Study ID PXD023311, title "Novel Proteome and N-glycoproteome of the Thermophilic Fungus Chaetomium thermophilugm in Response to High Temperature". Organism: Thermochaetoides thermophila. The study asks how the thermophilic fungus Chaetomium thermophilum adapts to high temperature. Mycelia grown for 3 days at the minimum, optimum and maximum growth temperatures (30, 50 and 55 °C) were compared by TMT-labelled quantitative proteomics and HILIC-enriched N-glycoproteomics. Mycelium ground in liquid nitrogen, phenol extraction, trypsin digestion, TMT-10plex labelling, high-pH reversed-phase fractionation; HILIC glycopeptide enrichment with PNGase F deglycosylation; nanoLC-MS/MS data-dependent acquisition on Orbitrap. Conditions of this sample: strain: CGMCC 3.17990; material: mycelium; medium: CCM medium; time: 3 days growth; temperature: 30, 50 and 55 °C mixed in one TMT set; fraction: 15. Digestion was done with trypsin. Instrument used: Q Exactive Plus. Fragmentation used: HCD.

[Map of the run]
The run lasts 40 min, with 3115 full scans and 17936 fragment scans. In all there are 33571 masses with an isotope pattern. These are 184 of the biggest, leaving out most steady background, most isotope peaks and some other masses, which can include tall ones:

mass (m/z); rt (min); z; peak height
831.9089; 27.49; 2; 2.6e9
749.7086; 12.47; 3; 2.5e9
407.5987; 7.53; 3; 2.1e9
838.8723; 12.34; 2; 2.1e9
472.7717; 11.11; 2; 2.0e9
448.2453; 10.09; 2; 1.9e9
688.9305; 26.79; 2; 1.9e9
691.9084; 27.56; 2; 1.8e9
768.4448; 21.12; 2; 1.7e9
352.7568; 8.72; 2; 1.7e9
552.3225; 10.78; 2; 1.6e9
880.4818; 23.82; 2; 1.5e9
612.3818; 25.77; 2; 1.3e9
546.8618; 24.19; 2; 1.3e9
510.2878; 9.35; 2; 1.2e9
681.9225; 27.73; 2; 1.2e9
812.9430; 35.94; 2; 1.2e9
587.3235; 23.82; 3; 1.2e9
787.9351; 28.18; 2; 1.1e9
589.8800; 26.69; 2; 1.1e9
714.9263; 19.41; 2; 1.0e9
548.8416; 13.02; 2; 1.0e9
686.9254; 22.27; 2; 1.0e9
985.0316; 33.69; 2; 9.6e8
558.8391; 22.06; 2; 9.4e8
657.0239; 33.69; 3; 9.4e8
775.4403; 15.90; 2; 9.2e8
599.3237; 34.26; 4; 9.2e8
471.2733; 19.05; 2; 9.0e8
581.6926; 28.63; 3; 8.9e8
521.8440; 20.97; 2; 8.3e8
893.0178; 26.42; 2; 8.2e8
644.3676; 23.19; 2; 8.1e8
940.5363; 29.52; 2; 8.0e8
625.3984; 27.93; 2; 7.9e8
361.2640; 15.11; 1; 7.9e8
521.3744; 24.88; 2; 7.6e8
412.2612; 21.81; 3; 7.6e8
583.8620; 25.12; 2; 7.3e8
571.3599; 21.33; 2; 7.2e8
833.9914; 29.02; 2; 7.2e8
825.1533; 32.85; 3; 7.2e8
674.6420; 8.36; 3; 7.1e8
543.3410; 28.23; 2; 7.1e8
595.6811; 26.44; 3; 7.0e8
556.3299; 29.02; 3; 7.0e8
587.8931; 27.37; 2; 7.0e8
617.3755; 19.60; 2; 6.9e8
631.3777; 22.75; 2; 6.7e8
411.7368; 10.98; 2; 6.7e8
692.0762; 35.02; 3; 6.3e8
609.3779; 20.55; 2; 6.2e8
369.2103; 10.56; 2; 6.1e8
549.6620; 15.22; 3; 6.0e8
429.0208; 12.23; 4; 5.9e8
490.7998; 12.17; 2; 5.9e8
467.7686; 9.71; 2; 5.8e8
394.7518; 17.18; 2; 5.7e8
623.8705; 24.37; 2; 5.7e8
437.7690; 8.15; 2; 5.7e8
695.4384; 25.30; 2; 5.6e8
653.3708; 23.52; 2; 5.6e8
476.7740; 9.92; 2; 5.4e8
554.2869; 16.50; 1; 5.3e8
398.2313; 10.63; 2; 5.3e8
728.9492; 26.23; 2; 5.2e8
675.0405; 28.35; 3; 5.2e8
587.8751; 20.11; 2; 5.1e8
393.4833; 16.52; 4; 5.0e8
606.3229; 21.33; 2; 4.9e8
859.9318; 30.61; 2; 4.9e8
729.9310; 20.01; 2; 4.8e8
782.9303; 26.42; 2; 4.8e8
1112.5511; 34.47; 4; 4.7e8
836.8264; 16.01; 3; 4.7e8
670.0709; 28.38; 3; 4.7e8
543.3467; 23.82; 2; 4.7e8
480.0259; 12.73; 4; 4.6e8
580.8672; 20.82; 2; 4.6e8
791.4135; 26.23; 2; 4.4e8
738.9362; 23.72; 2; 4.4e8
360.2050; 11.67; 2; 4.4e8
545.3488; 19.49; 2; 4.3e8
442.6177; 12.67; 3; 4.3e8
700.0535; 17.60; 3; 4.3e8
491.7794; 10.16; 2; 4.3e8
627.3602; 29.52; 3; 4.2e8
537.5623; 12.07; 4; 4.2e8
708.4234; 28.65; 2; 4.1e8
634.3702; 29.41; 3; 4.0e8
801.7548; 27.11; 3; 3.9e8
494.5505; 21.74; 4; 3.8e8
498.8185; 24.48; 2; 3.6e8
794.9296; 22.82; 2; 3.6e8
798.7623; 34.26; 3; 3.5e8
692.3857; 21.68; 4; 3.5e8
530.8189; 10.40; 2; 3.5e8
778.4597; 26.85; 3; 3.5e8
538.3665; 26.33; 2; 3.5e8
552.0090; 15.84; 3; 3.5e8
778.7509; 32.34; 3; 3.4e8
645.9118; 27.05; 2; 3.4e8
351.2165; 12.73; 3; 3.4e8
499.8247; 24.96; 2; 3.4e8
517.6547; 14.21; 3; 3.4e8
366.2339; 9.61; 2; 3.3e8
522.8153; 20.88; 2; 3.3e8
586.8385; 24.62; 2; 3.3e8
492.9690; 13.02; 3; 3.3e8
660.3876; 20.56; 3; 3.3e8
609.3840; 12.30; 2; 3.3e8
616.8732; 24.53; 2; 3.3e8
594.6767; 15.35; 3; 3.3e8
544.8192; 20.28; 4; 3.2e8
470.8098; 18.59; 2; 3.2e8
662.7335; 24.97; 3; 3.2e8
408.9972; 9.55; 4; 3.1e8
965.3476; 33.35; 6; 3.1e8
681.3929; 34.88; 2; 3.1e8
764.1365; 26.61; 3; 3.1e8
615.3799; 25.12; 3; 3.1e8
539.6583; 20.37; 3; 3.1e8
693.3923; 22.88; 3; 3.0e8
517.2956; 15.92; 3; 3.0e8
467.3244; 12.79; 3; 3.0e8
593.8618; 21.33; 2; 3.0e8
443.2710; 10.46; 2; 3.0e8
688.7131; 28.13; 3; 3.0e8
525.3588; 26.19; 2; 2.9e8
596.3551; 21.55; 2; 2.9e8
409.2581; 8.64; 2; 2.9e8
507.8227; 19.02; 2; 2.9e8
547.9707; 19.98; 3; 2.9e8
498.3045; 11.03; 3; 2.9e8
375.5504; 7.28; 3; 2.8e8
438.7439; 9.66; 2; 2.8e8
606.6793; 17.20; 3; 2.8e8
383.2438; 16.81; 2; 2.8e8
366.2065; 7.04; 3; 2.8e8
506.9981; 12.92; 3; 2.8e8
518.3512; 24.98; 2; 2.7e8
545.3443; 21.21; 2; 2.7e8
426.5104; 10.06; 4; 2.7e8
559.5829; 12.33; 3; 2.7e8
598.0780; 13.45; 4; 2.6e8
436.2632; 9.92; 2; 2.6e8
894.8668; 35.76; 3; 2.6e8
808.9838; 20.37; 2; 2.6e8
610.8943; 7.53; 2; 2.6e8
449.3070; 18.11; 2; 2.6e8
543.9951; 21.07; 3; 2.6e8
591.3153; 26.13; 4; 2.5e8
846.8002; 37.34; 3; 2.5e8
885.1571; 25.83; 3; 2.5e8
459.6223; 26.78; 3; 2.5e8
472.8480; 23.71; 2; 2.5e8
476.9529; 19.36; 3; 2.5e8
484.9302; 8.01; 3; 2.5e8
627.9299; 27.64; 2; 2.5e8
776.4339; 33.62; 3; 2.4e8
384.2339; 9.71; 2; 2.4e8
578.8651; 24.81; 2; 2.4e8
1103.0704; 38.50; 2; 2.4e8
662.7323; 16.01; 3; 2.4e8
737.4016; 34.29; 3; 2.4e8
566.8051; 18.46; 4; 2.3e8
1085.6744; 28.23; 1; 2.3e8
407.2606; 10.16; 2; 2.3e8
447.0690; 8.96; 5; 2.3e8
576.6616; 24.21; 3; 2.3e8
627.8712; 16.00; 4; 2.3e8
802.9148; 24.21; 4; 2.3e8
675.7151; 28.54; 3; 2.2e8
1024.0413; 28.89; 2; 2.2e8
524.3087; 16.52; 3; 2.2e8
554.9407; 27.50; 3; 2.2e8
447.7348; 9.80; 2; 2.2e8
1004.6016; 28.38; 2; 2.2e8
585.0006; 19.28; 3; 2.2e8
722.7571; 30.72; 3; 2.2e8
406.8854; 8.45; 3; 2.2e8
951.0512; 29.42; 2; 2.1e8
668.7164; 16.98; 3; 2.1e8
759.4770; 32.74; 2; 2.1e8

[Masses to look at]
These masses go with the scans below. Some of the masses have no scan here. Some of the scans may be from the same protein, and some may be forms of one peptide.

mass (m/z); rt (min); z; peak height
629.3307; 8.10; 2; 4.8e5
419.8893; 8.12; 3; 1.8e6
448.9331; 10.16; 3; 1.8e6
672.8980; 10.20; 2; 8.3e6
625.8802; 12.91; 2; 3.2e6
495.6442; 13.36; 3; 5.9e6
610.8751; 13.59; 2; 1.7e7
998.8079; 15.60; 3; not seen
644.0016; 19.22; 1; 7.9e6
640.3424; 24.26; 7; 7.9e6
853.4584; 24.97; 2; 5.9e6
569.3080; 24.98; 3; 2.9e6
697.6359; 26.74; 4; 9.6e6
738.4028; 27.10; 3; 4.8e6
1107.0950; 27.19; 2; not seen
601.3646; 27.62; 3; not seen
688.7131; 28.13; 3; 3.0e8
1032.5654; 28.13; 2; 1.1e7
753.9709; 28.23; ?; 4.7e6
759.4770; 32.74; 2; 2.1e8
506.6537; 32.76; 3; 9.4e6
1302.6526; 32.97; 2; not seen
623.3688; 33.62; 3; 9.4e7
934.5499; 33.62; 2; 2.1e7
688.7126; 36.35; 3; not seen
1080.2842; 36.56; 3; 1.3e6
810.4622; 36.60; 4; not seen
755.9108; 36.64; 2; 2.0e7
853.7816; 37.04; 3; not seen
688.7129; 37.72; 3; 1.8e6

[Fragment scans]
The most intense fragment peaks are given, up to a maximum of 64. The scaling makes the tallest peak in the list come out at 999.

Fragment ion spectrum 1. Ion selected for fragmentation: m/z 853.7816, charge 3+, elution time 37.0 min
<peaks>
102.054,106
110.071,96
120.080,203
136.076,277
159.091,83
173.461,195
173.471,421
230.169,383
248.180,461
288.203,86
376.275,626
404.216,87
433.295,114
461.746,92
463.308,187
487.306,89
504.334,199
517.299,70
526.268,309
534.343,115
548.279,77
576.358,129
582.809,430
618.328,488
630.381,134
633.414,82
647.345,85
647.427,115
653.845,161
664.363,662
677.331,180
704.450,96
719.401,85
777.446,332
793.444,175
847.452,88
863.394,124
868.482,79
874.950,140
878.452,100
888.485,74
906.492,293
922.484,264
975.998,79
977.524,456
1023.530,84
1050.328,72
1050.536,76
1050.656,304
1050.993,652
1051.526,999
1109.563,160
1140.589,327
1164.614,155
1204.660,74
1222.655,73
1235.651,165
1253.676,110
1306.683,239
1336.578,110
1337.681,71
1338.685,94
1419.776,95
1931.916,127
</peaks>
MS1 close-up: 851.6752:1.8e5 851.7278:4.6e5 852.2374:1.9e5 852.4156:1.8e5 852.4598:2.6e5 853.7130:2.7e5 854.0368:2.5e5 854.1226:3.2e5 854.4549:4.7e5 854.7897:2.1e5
Peak annotations:
- y1 +K(+229.16), 376.275
- y2 +Q, 504.334
- y3 +C(+57.02), 664.363
- y4 +L, 777.446
- y5 +E, 906.492
- y6 +A, 977.524
- y7 +Y, 1140.589
- y8 +L, 1253.676
- b3 +(+229.16)-WLT, 630.381
- b4 +Y, 793.444
- b5 +E, 922.484
- b6 +E, 1051.526
- b7 +L, 1164.614
- b8 +A, 1235.651
- b9 +A, 1306.683
- b10 +L, 1419.776
- y2-NH3, 487.306
- y3-NH3, 647.345
- y5-H2O, 888.485
- y13-H2O 2+, 874.950
- a6, 1023.530
- Imm-E, 102.054
- Imm-Y, 136.076
- Imm-W, 159.091
- whole tag, 230.169
Potential peptides:
- (+229.16)-WLTYEELAALYAELC(+57.02)QK(+229.16) (90%)

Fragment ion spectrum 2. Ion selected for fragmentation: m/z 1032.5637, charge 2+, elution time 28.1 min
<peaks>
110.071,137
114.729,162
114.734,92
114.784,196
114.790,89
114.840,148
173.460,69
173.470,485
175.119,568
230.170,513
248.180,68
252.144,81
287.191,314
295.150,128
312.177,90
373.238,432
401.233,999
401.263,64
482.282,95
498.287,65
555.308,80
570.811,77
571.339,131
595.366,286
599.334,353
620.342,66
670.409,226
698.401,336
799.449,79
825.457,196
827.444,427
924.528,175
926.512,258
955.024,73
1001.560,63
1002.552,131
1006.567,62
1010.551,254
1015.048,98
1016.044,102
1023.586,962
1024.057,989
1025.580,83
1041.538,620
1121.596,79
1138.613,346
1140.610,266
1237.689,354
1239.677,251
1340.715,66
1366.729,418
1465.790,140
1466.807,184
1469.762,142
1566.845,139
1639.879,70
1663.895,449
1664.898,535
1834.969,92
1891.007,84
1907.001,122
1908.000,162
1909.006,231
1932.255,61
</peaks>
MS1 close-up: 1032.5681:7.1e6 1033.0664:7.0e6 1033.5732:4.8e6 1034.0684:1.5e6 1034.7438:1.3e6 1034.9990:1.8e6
Peak annotations:
- y1 +R, 175.119
- y2 +H, 312.177
- y4 +GL, 482.282
- y5 +L, 595.366
- y7 +TE, 825.457
- y8 +V, 924.528
- y9 +V, 1023.586
- y10 +D, 1138.613
- y11 +V, 1237.689
- y12 +E, 1366.729
- y13 +V, 1465.790
- y14 +T, 1566.845
- y15 +P, 1663.895
- b1 +(+229.16)-G, 287.191
- b2 +N, 401.233
- b3 +P, 498.287
- b4 +T, 599.334
- b5 +V, 698.401
- b6 +E, 827.444
- b7 +V, 926.512
- b8 +D, 1041.538
- b9 +V, 1140.610
- b10 +V, 1239.677
- b11 +T, 1340.715
- b12 +E, 1469.762
- b14 +LG, 1639.879
- y2-NH3, 295.150
- y9-NH3, 1006.567
- y10-NH3, 1121.596
- a2, 373.238
- a4, 571.339
- a5, 670.409
- a6, 799.449
- precursor-NH3 2+, 1024.057
- Imm-H, 110.071
- whole tag, 230.170
- y15 isotope, 1664.898
Potential peptides:
- (+229.16)-GNPTVEVDVVTELGLHR (99%)

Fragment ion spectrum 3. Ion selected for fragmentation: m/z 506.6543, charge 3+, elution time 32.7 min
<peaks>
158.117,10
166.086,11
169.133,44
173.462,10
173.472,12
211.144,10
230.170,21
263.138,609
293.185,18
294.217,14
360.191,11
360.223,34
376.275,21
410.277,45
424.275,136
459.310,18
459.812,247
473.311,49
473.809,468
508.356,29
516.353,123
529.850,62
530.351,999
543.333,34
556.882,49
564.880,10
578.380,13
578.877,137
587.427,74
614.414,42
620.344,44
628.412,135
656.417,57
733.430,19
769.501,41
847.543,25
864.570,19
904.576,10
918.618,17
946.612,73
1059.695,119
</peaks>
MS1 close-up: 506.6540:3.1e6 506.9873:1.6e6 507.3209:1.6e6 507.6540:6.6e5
Peak annotations:
- y1 +F, 166.086
- y2 +P, 263.138
- b1 +(+229.16)-K(+229.16), 587.427
- b1 2+, 294.217
- b3 +PY, 847.543
- b3 2+, 424.275
- b4 +V, 946.612
- b4 2+, 473.809
- b5 +L, 1059.695
- b5 2+, 530.351
- b6 2+ +P, 578.877
- b7 2+ +V, 628.412
- a4, 918.618
- internal LP, 211.144
- internal PYV, 360.191
- whole tag, 230.170
Potential peptides:
- (+229.16)-K(+229.16)PYVLPVPF (99%)

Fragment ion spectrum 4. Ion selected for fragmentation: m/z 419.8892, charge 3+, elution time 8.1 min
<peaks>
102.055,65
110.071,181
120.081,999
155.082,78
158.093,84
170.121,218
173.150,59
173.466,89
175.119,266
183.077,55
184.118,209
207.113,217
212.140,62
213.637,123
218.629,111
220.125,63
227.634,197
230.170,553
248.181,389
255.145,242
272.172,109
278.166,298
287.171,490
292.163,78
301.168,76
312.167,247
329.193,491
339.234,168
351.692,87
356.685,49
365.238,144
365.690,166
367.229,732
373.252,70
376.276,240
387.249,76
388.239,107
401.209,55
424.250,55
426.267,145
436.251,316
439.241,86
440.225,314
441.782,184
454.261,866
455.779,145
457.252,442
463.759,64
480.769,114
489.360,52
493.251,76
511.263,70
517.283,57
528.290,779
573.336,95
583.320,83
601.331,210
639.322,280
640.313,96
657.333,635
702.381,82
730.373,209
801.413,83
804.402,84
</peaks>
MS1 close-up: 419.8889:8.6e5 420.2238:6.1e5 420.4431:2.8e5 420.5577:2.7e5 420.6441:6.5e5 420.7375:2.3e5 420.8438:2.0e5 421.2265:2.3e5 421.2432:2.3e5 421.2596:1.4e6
Peak annotations:
- y1 +R, 175.119
- y2 +P, 272.172
- y3 +G, 329.193
- y4 +Q, 457.252
- y5 +A, 528.290
- y6 +E, 657.333
- y7 +F, 804.402
- b1 +(+229.16)-H, 367.229
- b1 2+, 184.118
- b2 +S, 454.261
- b2 2+, 227.634
- b3 +F, 601.331
- b3 2+, 301.168
- b4 +E, 730.373
- b4 2+, 365.690
- b5 +A, 801.413
- b5 2+, 401.209
- y1-NH3, 158.093
- y2-NH3, 255.145
- y3-NH3, 312.167
- y4-H2O, 439.241
- y4-NH3, 440.225
- y5-NH3, 511.263
- y6-H2O, 639.322
- b2-H2O, 436.251
- b2-H2O 2+, 218.629
- b3-H2O, 583.320
- b3-H2O 2+, 292.163
- b4-H2O 2+, 356.685
- a1, 339.234
- a2, 426.267
- a3, 573.336
- a4, 702.381
- internal GP, 155.082
- Imm-E, 102.055
- Imm-H, 110.071
- Imm-F, 120.081
- whole tag, 230.170
Potential peptides:
- (+229.16)-HSFEAQGPR (99%)

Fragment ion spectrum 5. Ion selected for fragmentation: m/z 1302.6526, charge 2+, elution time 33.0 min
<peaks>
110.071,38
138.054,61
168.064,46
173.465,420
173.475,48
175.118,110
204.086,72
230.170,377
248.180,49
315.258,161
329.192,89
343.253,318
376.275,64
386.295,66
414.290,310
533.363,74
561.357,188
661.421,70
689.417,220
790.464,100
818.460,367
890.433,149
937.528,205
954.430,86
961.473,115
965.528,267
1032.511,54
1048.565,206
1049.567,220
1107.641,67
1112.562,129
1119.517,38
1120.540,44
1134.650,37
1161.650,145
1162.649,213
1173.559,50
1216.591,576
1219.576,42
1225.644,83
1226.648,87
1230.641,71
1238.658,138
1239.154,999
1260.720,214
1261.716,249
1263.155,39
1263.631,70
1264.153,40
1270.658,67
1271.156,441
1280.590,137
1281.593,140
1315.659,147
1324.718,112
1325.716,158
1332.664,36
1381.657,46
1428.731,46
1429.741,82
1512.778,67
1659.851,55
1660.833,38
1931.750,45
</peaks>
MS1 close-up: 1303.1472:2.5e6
Peak annotations:
- y1 +R, 175.118
- y8, 954.430
- y12, 1280.590
- b1 +(+229.16)-L, 343.253
- b2 +A, 414.290
- b3 +F, 561.357
- b4 +Q, 689.417
- b5 +E, 818.460
- b6 +F, 965.528
- b7 +M(+15.99), 1112.562
- b8 +I, 1225.644
- b9 +V, 1324.718
- y3-CH4SO, 329.192
- y8-CH4SO, 890.433
- y9-CH4SO, 961.473
- y10-CH4SO, 1032.511
- y12-CH4SO, 1216.591
- y13-CH4SO, 1315.659
- b7-CH4SO, 1048.565
- b8-CH4SO, 1161.650
- b9-CH4SO, 1260.720
- a1, 315.258
- a2, 386.295
- a3, 533.363
- a4, 661.421
- a5, 790.464
- a6, 937.528
- precursor-CH4SO 2+, 1270.658
- whole tag, 230.170
- b7-CH4SO isotope, 1049.567
- b8 isotope, 1226.648
- b9-CH4SO isotope, 1261.716
- y12 isotope, 1281.593
- b9 isotope, 1325.716
Potential peptides:
- (+229.16)-LAFQEFM(+15.99)IVPSAAPTFSEAM(+15.99)R (99%)

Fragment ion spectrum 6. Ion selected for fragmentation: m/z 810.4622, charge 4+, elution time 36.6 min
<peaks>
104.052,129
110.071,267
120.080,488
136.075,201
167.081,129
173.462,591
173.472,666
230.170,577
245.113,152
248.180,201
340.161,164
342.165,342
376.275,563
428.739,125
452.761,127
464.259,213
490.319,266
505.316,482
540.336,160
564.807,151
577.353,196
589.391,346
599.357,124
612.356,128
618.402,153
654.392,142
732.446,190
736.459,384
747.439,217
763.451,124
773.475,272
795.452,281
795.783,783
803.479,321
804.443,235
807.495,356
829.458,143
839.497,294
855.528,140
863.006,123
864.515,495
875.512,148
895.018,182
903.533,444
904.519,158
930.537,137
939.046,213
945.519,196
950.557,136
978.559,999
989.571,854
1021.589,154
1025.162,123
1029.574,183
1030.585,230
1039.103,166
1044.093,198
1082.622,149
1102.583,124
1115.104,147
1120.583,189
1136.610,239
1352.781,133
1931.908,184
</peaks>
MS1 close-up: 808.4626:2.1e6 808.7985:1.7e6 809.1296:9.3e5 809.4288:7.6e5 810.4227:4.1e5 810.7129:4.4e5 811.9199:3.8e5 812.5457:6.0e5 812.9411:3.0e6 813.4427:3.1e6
Peak annotations:
- y1 +K(+229.16), 376.275
- y2 +E, 505.316
- y3 +L, 618.402
- y4 +N, 732.446
- y5 +A, 803.479
- y7 +FA, 1021.589
- y8 +D, 1136.610
- y9 2+ +K(+229.16), 747.439
- y11 2+ +AL, 839.497
- y12 2+ +Q, 903.533
- y13 2+ +A, 939.046
- y14 2+ +T, 989.571
- y15 2+ +V, 1039.103
- y16 2+ +S, 1082.622
- b2 +(+229.16)-IF, 490.319
- b3 +V, 589.391
- b4 +F, 736.459
- b5 +A, 807.495
- b6 +G, 864.515
- b7 +N, 978.559
- y12-NH3 2+, 895.018
- y13-NH3 2+, 930.537
- y15-NH3 2+, 1030.585
- internal AGNP, 340.161
- Imm-F, 120.080
- whole tag, 230.170
Potential peptides:
- (+229.16)-IFVFAGNPSVTAQALK(+229.16)DFAANLEK(+229.16) (99%)

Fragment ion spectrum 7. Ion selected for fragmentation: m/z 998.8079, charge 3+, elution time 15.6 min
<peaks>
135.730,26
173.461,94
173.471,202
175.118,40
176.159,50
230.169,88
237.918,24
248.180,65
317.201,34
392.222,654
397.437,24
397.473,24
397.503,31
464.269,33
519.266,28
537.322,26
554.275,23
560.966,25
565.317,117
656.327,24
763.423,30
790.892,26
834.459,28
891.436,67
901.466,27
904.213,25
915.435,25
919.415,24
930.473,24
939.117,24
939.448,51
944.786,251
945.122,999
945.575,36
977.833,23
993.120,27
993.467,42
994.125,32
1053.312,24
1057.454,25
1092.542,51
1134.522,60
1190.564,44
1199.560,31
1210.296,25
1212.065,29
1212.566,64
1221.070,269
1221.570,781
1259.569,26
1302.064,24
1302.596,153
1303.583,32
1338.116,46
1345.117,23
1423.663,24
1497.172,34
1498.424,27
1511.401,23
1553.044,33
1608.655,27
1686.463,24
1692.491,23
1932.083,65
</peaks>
Peak annotations: none
Potential peptides: none found

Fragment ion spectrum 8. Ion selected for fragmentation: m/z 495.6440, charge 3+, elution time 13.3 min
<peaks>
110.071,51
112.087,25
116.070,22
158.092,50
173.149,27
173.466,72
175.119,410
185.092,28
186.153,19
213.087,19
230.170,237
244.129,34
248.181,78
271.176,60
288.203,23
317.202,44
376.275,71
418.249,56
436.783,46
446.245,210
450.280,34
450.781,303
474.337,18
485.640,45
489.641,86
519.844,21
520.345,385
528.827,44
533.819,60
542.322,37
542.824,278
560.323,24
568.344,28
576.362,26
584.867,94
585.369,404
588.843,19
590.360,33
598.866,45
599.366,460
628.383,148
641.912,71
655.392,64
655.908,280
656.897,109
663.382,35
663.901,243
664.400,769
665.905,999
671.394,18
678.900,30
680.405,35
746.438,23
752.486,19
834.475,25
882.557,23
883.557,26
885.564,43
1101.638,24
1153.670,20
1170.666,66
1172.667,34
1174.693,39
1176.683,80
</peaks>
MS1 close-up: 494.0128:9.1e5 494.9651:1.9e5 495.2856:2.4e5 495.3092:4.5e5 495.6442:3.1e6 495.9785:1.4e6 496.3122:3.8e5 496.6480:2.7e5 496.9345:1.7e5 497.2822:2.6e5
Peak annotations:
- y1 +R, 175.119
- y2 +I, 288.203
- y5 +PSI, 585.369
- y7 2+ +PK(+229.16), 520.345
- y8 2+ +E, 584.867
- b1 +(+229.16)-S, 317.202
- b2 +E, 446.245
- b4 2+ +PK(+229.16), 450.781
- b6 2+ +PS, 542.824
- b7 2+ +I, 599.366
- b8 2+ +I, 655.908
- y1-NH3, 158.092
- y2-NH3, 271.176
- y5-NH3, 568.344
- b6-H2O 2+, 533.819
- b7-H2O 2+, 590.360
- a2, 418.249
- precursor-H2O 3+, 489.641
- internal PS, 185.092
- internal PK(+229.16)PSI, 752.486
- Imm-R-NH3, 112.087
- whole tag, 230.170
Potential peptides:
- (+229.16)-SEPK(+229.16)PSIIR (99%)

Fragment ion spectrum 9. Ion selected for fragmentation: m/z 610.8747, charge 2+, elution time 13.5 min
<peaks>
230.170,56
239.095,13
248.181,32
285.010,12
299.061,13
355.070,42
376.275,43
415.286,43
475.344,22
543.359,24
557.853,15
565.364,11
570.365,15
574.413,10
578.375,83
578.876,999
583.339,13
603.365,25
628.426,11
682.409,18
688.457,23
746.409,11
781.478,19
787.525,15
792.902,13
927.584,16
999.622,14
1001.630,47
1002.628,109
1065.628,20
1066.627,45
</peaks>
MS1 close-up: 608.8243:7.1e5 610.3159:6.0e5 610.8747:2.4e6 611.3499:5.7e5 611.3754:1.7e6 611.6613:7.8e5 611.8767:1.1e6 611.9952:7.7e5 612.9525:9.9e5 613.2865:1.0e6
Peak annotations:
- y1 +K(+229.16), 376.275
- y2 +V, 475.344
- y3 +V, 574.413
- y4 +N, 688.457
- y5 +V, 787.525
- b5, 746.409
- b4-CH4SO, 583.339
- b5-CH4SO, 682.409
- b6-CH4SO, 781.478
- precursor-CH4SO 2+, 578.876
- whole tag, 230.170
Potential peptides:
- (+229.16)-GM(+15.99)VNVVK(+229.16) (90%)

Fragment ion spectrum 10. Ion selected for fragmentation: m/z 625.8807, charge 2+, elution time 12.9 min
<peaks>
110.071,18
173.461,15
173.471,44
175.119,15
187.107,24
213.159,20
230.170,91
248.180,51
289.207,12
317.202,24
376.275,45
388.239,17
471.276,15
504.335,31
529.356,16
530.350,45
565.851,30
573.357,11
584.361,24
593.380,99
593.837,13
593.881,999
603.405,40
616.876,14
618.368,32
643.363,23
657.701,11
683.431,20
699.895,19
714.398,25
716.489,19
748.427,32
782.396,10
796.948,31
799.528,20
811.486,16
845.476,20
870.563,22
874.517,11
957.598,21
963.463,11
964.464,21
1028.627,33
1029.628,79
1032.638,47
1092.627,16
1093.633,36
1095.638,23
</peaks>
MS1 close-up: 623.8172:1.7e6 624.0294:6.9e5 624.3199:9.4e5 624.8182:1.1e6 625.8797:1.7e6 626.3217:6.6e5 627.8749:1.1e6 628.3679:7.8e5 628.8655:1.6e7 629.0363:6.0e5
Peak annotations:
- y1 +K(+229.16), 376.275
- y2 +Q, 504.335
- y3 +V, 603.405
- y4 +I, 716.489
- b1 +(+229.16)-S, 317.202
- b2 +A, 388.239
- y5-CH4SO, 799.528
- y6-CH4SO, 870.563
- b3-CH4SO, 471.276
- b4-CH4SO, 584.361
- b5-CH4SO, 683.431
- b6-CH4SO, 811.486
- a1, 289.207
- precursor-CH4SO 2+, 593.881
- precursor-H2O 2+, 616.876
- whole tag, 230.170
Potential peptides:
- (+229.16)-SAM(+15.99)IVQK(+229.16) (90%)

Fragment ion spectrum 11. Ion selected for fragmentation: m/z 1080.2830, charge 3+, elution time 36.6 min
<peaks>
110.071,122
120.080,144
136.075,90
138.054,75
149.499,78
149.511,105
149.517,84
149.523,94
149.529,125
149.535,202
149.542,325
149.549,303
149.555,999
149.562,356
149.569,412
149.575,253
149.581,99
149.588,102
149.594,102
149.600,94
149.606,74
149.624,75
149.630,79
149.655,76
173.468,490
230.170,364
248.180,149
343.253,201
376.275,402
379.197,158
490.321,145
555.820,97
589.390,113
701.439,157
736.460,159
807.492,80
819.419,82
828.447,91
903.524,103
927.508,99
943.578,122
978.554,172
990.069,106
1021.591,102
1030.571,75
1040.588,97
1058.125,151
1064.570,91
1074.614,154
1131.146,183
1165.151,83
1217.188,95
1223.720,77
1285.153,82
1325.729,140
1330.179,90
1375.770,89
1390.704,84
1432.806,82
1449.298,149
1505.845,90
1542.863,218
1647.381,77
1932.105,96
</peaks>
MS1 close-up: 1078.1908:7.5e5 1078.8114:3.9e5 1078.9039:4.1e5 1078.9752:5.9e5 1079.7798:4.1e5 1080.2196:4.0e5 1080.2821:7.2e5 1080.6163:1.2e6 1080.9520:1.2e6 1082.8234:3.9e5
The same neutral mass as scan 6, in a different charge state and at about the same time. The peaks in common include that scan's b2, b3, b4, b5, b7, y1, y7 and y12 2+.
Peak annotations:
- y1 +K(+229.16), 376.275
- y7, 1021.591
- y12 2+, 903.524
- y17 2+, 1131.146
- y21 2+, 1325.729
- b1 +(+229.16)-I, 343.253
- b2 +F, 490.321
- b3 +V, 589.390
- b4 +F, 736.460
- b5 +A, 807.492
- b7 +GN, 978.554
- precursor-NH3 3+, 1074.614
- Imm-F, 120.080
- whole tag, 230.170
Potential peptides:
- (+229.16)-IFVFAGNPSVTAQALK(+229.16)DFAANLEK(+229.16) (90%)

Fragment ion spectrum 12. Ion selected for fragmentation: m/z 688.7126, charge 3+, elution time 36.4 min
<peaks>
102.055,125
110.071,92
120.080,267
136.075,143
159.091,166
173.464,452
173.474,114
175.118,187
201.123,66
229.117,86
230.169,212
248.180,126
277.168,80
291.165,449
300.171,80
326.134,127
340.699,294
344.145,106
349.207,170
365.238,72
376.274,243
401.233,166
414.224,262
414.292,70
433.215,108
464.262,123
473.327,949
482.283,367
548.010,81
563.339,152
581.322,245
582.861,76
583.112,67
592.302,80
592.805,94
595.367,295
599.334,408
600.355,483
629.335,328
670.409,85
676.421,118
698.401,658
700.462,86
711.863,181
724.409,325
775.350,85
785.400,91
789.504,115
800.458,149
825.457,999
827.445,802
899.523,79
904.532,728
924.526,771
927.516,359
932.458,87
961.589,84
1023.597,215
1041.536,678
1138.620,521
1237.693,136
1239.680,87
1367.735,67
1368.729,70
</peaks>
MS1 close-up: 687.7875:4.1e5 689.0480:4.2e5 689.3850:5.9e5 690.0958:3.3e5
Same neutral mass as scan 2, in a different charge state, but 8 min later. Shared peaks include that scan's y1, y4, y5, y7, y8, y9, y10 and y11.
Peak annotations:
- y1 +R, 175.118
- y4 +GLH, 482.283
- y5 +L, 595.367
- y6 +E, 724.409
- y7 +T, 825.457
- y8 +V, 924.526
- y9 +V, 1023.597
- y10 +D, 1138.620
- y11 +V, 1237.693
- b2 +(+229.16)-GN, 401.233
- b4 +PT, 599.334
- b5 +V, 698.401
- b6 +E, 827.445
- b8 +VD, 1041.536
- b10 +VV, 1239.680
- b4-H2O, 581.322
- a5, 670.409
- internal TV, 201.123
- internal VE, 229.117
- internal EVD-H2O, 326.134
- internal EVD, 344.145
- Imm-E, 102.055
- Imm-H, 110.071
- whole tag, 230.169
Potential peptides:
- (+229.16)-GNPTVEVDVVTELGLHR (99%)

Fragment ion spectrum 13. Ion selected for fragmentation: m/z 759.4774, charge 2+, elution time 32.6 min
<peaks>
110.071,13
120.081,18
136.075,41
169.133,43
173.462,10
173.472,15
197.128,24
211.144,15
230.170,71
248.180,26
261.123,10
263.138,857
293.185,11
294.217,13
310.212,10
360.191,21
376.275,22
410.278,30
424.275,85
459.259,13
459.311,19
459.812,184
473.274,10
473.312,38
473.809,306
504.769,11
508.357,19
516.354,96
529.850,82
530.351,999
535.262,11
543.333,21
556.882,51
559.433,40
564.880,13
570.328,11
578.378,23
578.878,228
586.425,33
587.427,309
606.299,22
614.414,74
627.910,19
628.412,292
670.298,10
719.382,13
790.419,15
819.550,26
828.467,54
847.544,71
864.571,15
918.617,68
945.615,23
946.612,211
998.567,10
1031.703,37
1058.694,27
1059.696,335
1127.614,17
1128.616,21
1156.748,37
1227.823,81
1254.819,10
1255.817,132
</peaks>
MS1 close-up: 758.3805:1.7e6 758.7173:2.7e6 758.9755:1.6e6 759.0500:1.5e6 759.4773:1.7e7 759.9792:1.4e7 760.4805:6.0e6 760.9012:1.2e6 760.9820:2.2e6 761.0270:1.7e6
Same neutral mass as scan 3, at another charge and at about the same time. Shared peaks include scan 3's b3, b4, b4 2+, b5, b5 2+, b6 2+, b7 2+ and y2.
Peak annotations:
- y2 +PF, 263.138
- y4 +PV, 459.259
- b1 +(+229.16)-K(+229.16), 587.427
- b3 +PY, 847.544
- b4 +V, 946.612
- b4 2+, 473.809
- b5 +L, 1059.696
- b5 2+, 530.351
- b6 +P, 1156.748
- b6 2+, 578.878
- b7 +V, 1255.817
- b7 2+, 628.412
- a1, 559.433
- a3, 819.550
- a4, 918.617
- a5, 1031.703
- a7, 1227.823
- internal PV-CO, 169.133
- internal PV, 197.128
- internal LP, 211.144
- internal PY, 261.123
- internal VLP, 310.212
- internal PYV, 360.191
- internal PYVL, 473.274
- internal PYVLP, 570.328
- Imm-F, 120.081
- Imm-Y, 136.075
- whole tag, 230.170
Potential peptides:
- (+229.16)-K(+229.16)PYVLPVPF (98%)

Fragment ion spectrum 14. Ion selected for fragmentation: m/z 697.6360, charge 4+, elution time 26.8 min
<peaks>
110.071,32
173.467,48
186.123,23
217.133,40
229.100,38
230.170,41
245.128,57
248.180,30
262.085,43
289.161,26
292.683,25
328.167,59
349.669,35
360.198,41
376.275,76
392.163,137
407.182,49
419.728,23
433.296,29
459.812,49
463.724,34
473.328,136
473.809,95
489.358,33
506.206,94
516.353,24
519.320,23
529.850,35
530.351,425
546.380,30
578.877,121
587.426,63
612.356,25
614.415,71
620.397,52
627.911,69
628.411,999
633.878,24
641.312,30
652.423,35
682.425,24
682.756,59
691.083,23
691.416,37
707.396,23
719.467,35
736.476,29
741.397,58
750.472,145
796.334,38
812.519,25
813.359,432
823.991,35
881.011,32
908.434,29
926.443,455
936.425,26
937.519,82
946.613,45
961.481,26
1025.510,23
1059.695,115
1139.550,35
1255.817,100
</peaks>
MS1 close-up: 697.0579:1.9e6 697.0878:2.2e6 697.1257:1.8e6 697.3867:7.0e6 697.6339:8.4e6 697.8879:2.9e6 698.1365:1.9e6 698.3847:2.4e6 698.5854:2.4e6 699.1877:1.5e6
Peak annotations:
- y3 +GGR, 289.161
- y4 +A, 360.198
- y7 +GSH, 641.312
- y8 2+ +G, 349.669
- y9 +N(+0.98), 813.359
- y9 2+, 407.182
- y10 +L, 926.443
- y10 2+, 463.724
- y11 +V, 1025.510
- y12 +N, 1139.550
- b1 +(+229.16)-K(+229.16), 587.426
- b4 +PYV, 946.613
- b4 2+, 473.809
- b5 +L, 1059.695
- b5 2+, 530.351
- b6 2+ +P, 578.877
- b7 +V, 1255.817
- b7 2+, 628.411
- b9 2+ +PF, 750.472
- b10 2+ +M(+15.99), 823.991
- b11 2+ +N, 881.011
- y9-NH3, 796.334
- y10-H2O, 908.434
- y19-NH3 2+, 961.481
- internal PF-CO, 217.133
- internal PF, 245.128
- internal M(+15.99)N, 262.085
- internal PFM(+15.99), 392.163
- internal PFM(+15.99)N, 506.206
- Imm-H, 110.071
- whole tag, 230.170
Potential peptides:
- (+229.16)-K(+229.16)PYVLPVPFM(+15.99)NVLN(+0.98)GGSHAGGR with an M+2 precursor (90%)

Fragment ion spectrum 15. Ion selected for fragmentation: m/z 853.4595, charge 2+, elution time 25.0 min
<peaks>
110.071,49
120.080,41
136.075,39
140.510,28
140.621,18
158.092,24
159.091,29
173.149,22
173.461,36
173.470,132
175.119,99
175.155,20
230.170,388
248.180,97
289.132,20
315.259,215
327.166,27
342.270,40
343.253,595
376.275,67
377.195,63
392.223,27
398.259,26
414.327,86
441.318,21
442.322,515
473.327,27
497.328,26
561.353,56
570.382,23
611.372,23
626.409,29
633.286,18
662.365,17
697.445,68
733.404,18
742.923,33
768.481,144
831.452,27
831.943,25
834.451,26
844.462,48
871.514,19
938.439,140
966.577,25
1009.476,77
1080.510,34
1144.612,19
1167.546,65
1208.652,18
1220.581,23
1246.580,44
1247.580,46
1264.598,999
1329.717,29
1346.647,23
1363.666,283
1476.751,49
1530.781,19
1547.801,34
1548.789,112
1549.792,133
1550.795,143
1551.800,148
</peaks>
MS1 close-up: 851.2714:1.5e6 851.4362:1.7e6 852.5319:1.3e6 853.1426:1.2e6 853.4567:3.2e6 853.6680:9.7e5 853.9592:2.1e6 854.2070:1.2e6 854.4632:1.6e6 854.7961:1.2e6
Peak annotations:
- y1 +R, 175.119
- y3 +AM, 377.195
- y8, 938.439
- y9 +A, 1009.476
- y10 +A, 1080.510
- y11 +S, 1167.546
- y12 +P, 1264.598
- y13 +V, 1363.666
- b1 +(+229.16)-I, 343.253
- b2 +V, 442.322
- b4 +PS, 626.409
- b5 +A, 697.445
- b6 +A, 768.481
- b8 +PT, 966.577
- b11 +FSE, 1329.717
- y1-NH3, 158.092
- y2-NH3, 289.132
- y12-H2O, 1246.580
- y12-NH3, 1247.580
- y13-NH3, 1346.647
- a1, 315.259
- a2, 414.327
- precursor-H2O 2+, 844.462
- internal PSAA, 327.166
- internal PTFSEA, 633.286
- Imm-F, 120.080
- whole tag, 230.170
Potential peptides:
- (+229.16)-IVPSAAPTFSEAMR (99%)

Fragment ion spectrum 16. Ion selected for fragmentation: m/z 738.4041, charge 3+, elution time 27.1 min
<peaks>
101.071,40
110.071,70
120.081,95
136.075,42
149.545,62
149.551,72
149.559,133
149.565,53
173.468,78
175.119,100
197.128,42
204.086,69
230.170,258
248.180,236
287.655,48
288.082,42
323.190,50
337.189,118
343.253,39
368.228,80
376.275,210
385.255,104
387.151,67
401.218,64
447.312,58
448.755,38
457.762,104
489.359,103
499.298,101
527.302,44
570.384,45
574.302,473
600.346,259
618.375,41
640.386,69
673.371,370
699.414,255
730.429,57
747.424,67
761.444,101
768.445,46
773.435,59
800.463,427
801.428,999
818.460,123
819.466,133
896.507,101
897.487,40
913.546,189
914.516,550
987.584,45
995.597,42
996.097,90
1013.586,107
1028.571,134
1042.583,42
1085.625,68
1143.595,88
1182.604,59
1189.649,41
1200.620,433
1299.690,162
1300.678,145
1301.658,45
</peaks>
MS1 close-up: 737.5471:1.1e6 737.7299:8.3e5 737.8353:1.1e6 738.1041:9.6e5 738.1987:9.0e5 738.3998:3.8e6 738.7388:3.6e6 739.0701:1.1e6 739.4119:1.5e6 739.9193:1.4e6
Peak annotations:
- y1 +R, 175.119
- y3 +PL, 385.255
- y4 +N, 499.298
- y5 +T, 600.346
- y6 +V, 699.414
- y7 +T, 800.463
- y8 +L, 913.546
- y9 +D, 1028.571
- y10 +D, 1143.595
- y11 +G, 1200.620
- y12 +V, 1299.690
- b3 +(+229.16)-TQD, 574.302
- b4 +V, 673.371
- b5 +Q, 801.428
- b6 +I, 914.516
- b7 +V, 1013.586
- y3-NH3, 368.228
- y11-H2O, 1182.604
- b6-H2O, 896.507
- b6-NH3, 897.487
- a5, 773.435
- internal GDD, 288.082
- internal VGDD, 387.151
- Imm-Q, 101.071
- whole tag, 230.170
Potential peptides:
- (+229.16)-TQDVQIVGDDLTVTNPLR (99%)

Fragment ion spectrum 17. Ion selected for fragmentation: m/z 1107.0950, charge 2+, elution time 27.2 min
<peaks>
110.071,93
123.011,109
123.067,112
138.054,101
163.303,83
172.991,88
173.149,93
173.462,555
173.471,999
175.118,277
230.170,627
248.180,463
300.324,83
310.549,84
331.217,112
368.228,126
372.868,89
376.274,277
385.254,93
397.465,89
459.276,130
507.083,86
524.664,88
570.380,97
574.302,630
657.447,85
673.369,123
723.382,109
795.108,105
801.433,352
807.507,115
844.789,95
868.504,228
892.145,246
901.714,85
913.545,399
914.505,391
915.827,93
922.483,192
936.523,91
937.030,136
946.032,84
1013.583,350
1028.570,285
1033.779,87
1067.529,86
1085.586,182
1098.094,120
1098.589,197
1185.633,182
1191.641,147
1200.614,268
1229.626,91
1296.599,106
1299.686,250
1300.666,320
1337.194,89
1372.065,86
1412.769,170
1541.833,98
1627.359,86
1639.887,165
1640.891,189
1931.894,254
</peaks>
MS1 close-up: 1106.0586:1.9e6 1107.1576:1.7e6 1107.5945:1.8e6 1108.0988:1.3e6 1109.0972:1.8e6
Same neutral mass as scan 16, at another charge and at about the same time. Recurring here: scan 16's b6, b7, y1, y3, y8, y9, y11 and y12.
Peak annotations:
- y1 +R, 175.118
- y3 +PL, 385.254
- y8, 913.545
- y9 +D, 1028.570
- y11 +GD, 1200.614
- y12 +V, 1299.686
- y13 +I, 1412.769
- y15 +VQ, 1639.887
- b1 +(+229.16)-T, 331.217
- b2 +Q, 459.276
- b3 +D, 574.302
- b4 +V, 673.369
- b5 +Q, 801.433
- b6 +I, 914.505
- b7 +V, 1013.583
- b9 +GD, 1185.633
- b10 +D, 1300.666
- y3-NH3, 368.228
- precursor-H2O 2+, 1098.094
- precursor-NH3 2+, 1098.589
- whole tag, 230.170
- y15 isotope, 1640.891
Potential peptides:
- (+229.16)-TQDVQIVGDDLTVTNPLR (90%)

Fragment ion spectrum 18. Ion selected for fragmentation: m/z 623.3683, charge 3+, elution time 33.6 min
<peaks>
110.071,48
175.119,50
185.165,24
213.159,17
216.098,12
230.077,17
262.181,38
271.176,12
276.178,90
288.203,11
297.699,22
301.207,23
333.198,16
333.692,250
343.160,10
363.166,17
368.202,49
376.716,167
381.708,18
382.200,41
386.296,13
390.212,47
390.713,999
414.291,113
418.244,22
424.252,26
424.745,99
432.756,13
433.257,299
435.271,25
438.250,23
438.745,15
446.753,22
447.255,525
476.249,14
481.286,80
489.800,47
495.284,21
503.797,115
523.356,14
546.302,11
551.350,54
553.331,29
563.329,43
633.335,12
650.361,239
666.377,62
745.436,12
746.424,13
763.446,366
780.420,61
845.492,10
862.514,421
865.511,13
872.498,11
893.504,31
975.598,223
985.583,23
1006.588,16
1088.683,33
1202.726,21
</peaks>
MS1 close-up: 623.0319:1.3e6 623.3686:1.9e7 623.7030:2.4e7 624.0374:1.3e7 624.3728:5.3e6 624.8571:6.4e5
Peak annotations:
- y1 +R, 175.119
- y2 +L, 288.203
- y3 +F, 435.271
- y4 +Q, 563.329
- y5 +S, 650.361
- y6 +L, 763.446
- y7 +V, 862.514
- y8 +L, 975.598
- y9 +L, 1088.683
- y10 +N, 1202.726
- b1 +(+229.16)-A, 301.207
- b2 +L, 414.291
- b3 +H, 551.350
- b3 2+, 276.178
- b4 +D, 666.377
- b4 2+, 333.692
- b5 +N, 780.420
- b5 2+, 390.713
- b6 +L, 893.504
- b6 2+, 447.255
- b7 +L, 1006.588
- b7 2+, 503.797
- b8 2+ +V, 553.331
- y2-NH3, 271.176
- y3-NH3, 418.244
- y4-NH3, 546.302
- y5-NH3, 633.335
- y6-H2O, 745.436
- y6-NH3, 746.424
- y7-NH3, 845.492
- b5-H2O 2+, 381.708
- b5-NH3 2+, 382.200
- b6-H2O 2+, 438.250
- b6-NH3 2+, 438.745
- b7-NH3 2+, 495.284
- a2, 386.296
- a3, 523.356
- a6, 865.511
- internal LV-CO, 185.165
- internal LV, 213.159
- internal SQ, 216.098
- internal DN, 230.077
- internal DNL, 343.160
- internal SQF, 363.166
- internal LSQF, 476.249
- Imm-H, 110.071
Potential peptides:
- (+229.16)-ALHDNLLVLSQFLR (99%)

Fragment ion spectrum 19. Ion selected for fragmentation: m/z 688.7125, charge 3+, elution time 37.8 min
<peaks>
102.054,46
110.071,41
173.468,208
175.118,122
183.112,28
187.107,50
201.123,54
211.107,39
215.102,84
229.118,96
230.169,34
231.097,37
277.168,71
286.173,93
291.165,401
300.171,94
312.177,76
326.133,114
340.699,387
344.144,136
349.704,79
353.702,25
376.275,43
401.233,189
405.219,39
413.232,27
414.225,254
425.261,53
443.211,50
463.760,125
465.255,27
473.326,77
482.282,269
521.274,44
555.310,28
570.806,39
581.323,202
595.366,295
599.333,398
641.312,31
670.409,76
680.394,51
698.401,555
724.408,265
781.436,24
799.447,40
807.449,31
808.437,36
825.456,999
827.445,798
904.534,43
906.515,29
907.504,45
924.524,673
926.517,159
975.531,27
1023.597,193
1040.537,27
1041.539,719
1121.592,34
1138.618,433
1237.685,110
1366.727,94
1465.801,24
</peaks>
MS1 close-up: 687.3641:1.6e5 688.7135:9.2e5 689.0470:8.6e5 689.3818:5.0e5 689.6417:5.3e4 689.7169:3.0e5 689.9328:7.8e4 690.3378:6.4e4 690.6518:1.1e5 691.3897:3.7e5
The same precursor as scan 12. The peaks in common include that scan's y4, y5, y6, y7, y8, y9, y10 and y11.
Peak annotations:
- y1 +R, 175.118
- y2 +H, 312.177
- y3 +L, 425.261
- y4 +G, 482.282
- y5 +L, 595.366
- y6 +E, 724.408
- y7 +T, 825.456
- y7 2+, 413.232
- y8 +V, 924.524
- y9 +V, 1023.597
- y10 +D, 1138.618
- y11 +V, 1237.685
- y12 +E, 1366.727
- y13 +V, 1465.801
- b2 +(+229.16)-GN, 401.233
- b4 +PT, 599.333
- b5 +V, 698.401
- b6 +E, 827.445
- b7 +V, 926.517
- b8 +D, 1041.539
- y4-NH3, 465.255
- y6-H2O 2+, 353.702
- y7-H2O, 807.449
- y8-H2O, 906.515
- y8-NH3, 907.504
- y10-NH3, 1121.592
- b4-H2O, 581.323
- b5-H2O, 680.394
- a5, 670.409
- a6, 799.447
- internal TV-H2O, 183.112
- internal VD-CO, 187.107
- internal TV, 201.123
- internal VE-H2O, 211.107
- internal VD, 215.102
- internal VE, 229.118
- internal TE, 231.097
- internal EVD-H2O, 326.133
- internal EVD, 344.144
- internal VEVD, 443.211
- internal PTVEVD, 641.312
- Imm-E, 102.054
- Imm-H, 110.071
- whole tag, 230.169
Potential peptides:
- (+229.16)-GNPTVEVDVVTELGLHR (99%)

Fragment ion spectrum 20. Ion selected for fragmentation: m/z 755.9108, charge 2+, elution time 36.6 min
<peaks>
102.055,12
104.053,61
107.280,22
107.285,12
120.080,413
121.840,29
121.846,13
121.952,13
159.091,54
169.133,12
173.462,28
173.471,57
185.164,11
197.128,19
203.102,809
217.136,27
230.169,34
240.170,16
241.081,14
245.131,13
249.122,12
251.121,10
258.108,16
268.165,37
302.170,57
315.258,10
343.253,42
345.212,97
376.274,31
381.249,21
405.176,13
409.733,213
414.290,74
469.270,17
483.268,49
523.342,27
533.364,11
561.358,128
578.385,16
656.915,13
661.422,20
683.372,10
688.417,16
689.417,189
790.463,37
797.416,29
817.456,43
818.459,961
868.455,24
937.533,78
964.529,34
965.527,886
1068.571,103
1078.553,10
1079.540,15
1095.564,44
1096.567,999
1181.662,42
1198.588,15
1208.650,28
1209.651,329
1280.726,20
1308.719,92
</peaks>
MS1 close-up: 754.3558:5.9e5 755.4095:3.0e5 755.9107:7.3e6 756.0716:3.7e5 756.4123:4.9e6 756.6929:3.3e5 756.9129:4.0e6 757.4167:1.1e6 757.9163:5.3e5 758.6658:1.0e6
Relative to scan 5, the neutral mass is about 1093.48 Da lighter. Shared peaks include scan 5's b1, b2, b3, b4, b5 and b6.
Peak annotations:
- y2 +PS, 203.102
- y3 +V, 302.170
- b1 +(+229.16)-L, 343.253
- b2 +A, 414.290
- b3 +F, 561.358
- b4 +Q, 689.417
- b5 +E, 818.459
- b6 +F, 965.527
- b7 +M, 1096.567
- b8 +I, 1209.651
- b9 +V, 1308.719
- b7-H2O, 1078.553
- b7-NH3, 1079.540
- a1, 315.258
- a3, 533.364
- a4, 661.422
- a5, 790.463
- a6, 937.533
- a7, 1068.571
- a8, 1181.662
- a9, 1280.726
- internal VP-CO, 169.133
- internal VP, 197.128
- internal MI-CO, 217.136
- internal MI, 245.131
- internal QE, 258.108
- internal FQE, 405.176
- Imm-E, 102.055
- Imm-M, 104.053
- Imm-F, 120.080
- whole tag, 230.169
Potential peptides:
- (+229.16)-LAFQEFMIVPS (99%)

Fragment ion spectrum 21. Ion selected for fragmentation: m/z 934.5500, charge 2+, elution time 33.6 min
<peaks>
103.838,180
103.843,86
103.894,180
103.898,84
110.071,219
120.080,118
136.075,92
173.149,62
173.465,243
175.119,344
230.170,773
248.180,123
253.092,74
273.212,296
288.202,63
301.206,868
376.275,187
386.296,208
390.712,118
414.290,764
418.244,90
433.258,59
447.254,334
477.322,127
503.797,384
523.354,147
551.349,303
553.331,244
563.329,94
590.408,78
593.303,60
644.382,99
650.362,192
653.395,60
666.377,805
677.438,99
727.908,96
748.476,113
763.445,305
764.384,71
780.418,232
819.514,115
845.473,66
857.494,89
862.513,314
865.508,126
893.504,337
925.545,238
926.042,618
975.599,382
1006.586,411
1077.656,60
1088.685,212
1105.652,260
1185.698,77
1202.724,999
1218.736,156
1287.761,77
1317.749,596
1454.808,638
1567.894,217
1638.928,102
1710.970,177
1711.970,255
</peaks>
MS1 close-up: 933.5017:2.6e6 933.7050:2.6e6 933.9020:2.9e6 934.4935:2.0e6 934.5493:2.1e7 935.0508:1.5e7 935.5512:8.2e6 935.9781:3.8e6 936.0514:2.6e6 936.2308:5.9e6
Same neutral mass as scan 18, in a different charge state and at about the same time. Shared peaks include that scan's y2, y4, y5, y6, y7, y8, y9 and y10.
Peak annotations:
- y1 +R, 175.119
- y2 +L, 288.202
- y4 +QF, 563.329
- y5 +S, 650.362
- y6 +L, 763.445
- y7 +V, 862.513
- y8 +L, 975.599
- y9 +L, 1088.685
- y10 +N, 1202.724
- y11 +D, 1317.749
- y12 +H, 1454.808
- y12 2+, 727.908
- y13 +L, 1567.894
- b1 +(+229.16)-A, 301.206
- b2 +L, 414.290
- b3 +H, 551.349
- b4 +D, 666.377
- b5 +N, 780.418
- b6 +L, 893.504
- b7 +L, 1006.586
- b7 2+, 503.797
- b8 +V, 1105.652
- b8 2+, 553.331
- b9 +L, 1218.736
- b10 2+ +S, 653.395
- y3-NH3, 418.244
- y10-NH3, 1185.698
- b10-H2O, 1287.761
- b10-H2O 2+, 644.382
- a1, 273.212
- a2, 386.296
- a3, 523.354
- a6, 865.508
- a8, 1077.656
- precursor-H2O 2+, 925.545
- precursor-NH3 2+, 926.042
- internal HD, 253.092
- Imm-H, 110.071
- Imm-F, 120.080
- whole tag, 230.170
Potential peptides:
- (+229.16)-ALHDNLLVLSQFLR (99%)

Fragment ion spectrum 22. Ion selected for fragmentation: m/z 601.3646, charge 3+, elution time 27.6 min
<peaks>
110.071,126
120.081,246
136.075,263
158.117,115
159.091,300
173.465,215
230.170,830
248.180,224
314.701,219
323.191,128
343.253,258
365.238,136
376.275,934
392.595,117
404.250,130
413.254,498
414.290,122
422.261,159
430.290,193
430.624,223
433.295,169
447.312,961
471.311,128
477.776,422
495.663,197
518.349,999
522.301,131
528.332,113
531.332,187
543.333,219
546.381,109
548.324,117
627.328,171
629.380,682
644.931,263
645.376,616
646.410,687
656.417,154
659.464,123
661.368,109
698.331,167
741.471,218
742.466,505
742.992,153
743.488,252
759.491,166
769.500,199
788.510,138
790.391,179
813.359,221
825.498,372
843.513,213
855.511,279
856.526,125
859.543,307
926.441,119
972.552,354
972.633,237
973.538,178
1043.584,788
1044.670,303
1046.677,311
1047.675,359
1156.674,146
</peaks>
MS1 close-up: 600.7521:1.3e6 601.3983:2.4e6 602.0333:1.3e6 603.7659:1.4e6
Peak annotations:
- y1 +K(+229.16), 376.275
- y2 +A, 447.312
- y3 +A, 518.349
- y4 +Q, 646.410
- y5 +I, 759.491
- b2 +(+229.16)-QI, 471.311
- b3 +G, 528.332
- b4 +T, 629.380
- b5 +L, 742.466
- b6 +T, 843.513
- b7 +E, 972.552
- b8 +A, 1043.584
- b9 +I, 1156.674
- y2-NH3, 430.290
- y8-NH3 2+, 522.301
- b6-H2O, 825.498
- whole tag, 230.170
Potential peptides:
- (+229.16)-QIGTLTEAIQAAK(+229.16) (95%)

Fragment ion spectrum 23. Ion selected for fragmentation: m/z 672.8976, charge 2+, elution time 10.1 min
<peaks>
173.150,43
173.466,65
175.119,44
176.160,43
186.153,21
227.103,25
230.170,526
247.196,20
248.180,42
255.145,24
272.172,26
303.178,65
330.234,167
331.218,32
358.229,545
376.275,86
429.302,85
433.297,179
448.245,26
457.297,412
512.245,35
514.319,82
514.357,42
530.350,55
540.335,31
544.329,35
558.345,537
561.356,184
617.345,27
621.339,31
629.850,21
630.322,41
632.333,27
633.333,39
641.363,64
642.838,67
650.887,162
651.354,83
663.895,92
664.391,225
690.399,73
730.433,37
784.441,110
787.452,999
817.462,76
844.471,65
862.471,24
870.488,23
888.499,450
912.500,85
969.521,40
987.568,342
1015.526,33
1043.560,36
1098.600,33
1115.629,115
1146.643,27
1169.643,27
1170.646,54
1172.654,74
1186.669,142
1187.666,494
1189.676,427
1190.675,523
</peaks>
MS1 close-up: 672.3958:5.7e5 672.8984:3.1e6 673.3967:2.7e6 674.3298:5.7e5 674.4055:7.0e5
Peak annotations:
- y1 +K(+229.16), 376.275
- y2 +G, 433.297
- y3 +Q, 561.356
- y4 +E, 690.399
- y5 +P, 787.452
- y6 +T, 888.499
- y7 +V, 987.568
- b1 +(+229.16)-Q, 358.229
- b2 +V, 457.297
- b3 +T, 558.345
- b5 +PE, 784.441
- b6 +Q, 912.500
- b7 +G, 969.521
- y3-NH3, 544.329
- y6-H2O, 870.488
- b3-H2O, 540.335
- a1, 330.234
- a2, 429.302
- a3, 530.350
- precursor-H2O 2+, 663.895
- precursor-NH3 2+, 664.391
- internal PE, 227.103
- whole tag, 230.170
Potential peptides:
- (+229.16)-QVTPEQGK(+229.16) (99%)

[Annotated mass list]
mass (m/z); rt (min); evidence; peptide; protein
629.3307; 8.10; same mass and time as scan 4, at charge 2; (+229.16)-HSFEAQGPR; Uncharacterized protein (G0SEF4)
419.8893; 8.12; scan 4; (+229.16)-HSFEAQGPR; Uncharacterized protein (G0SEF4)
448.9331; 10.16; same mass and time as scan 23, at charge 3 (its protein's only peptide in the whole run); (+229.16)-QVTPEQGK(+229.16); Putative GTP-binding protein (G0S7G1) (rests on one peptide)
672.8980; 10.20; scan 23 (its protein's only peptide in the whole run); (+229.16)-QVTPEQGK(+229.16); Putative GTP-binding protein (G0S7G1) (rests on one peptide)
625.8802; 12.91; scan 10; (+229.16)-SAM(+15.99)IVQK(+229.16); Uncharacterized protein (G0SEF4)
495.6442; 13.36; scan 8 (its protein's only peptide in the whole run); (+229.16)-SEPK(+229.16)PSIIR; Import receptor subunit-like protein (G0SE07) (rests on one peptide)
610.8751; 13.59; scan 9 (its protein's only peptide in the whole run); (+229.16)-GM(+15.99)VNVVK(+229.16); Isochorismatase-like domain-containing protein (G0S546) (rests on one peptide)
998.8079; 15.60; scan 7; unassigned; -
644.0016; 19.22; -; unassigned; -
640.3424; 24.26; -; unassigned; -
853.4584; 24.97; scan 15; (+229.16)-IVPSAAPTFSEAMR; Enolase (G0SGR6)
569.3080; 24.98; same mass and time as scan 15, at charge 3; (+229.16)-IVPSAAPTFSEAMR; Enolase (G0SGR6)
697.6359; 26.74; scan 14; (+229.16)-K(+229.16)PYVLPVPFM(+15.99)NVLN(+0.98)GGSHAGGR with an M+2 precursor; Enolase (G0SGR6)
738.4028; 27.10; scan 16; (+229.16)-TQDVQIVGDDLTVTNPLR; Enolase (G0SGR6)
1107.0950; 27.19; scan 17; (+229.16)-TQDVQIVGDDLTVTNPLR; Enolase (G0SGR6)
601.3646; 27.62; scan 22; (+229.16)-QIGTLTEAIQAAK(+229.16); Enolase (G0SGR6)
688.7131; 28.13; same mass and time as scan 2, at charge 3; (+229.16)-GNPTVEVDVVTELGLHR; Enolase (G0SGR6)
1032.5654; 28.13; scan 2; (+229.16)-GNPTVEVDVVTELGLHR; Enolase (G0SGR6)
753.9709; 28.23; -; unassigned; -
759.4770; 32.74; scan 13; (+229.16)-K(+229.16)PYVLPVPF; Enolase (G0SGR6)
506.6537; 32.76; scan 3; (+229.16)-K(+229.16)PYVLPVPF; Enolase (G0SGR6)
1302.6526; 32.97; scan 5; (+229.16)-LAFQEFM(+15.99)IVPSAAPTFSEAM(+15.99)R; Enolase (G0SGR6)
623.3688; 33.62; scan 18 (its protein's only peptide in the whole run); (+229.16)-ALHDNLLVLSQFLR; YAG7-like dimerisation domain-containing protein (G0RYF2) (rests on one peptide)
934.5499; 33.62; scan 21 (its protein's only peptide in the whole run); (+229.16)-ALHDNLLVLSQFLR; YAG7-like dimerisation domain-containing protein (G0RYF2) (rests on one peptide)
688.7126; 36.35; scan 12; (+229.16)-GNPTVEVDVVTELGLHR; Enolase (G0SGR6)
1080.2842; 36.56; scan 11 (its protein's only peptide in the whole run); (+229.16)-IFVFAGNPSVTAQALK(+229.16)DFAANLEK(+229.16); Phenol 2-monooxygenase-like protein (G0S261) (rests on one peptide)
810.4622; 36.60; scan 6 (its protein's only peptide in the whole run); (+229.16)-IFVFAGNPSVTAQALK(+229.16)DFAANLEK(+229.16); Phenol 2-monooxygenase-like protein (G0S261) (rests on one peptide)
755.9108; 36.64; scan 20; (+229.16)-LAFQEFMIVPS; Enolase (G0SGR6)
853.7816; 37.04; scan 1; (+229.16)-WLTYEELAALYAELC(+57.02)QK(+229.16); Enolase (G0SGR6)
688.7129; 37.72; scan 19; (+229.16)-GNPTVEVDVVTELGLHR; Enolase (G0SGR6)

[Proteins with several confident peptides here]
- Scans 1, 2, 3, 5, 12, 13, 14, 15, 16, 17, 19, 20 and 22: 9 peptides of Enolase (CTHT_0067300, G0SGR6, Chaetomium thermophilum). These scans cover residues 16-32, 142-184, 274-290, 314-331 and 350-362 of its 438 residues.
- Scans 4 and 10: 2 peptides of Uncharacterized protein (CTHT_0063550, G0SEF4, Chaetomium thermophilum). These scans cover residues 188-194 and 208-216 of its 392 residues.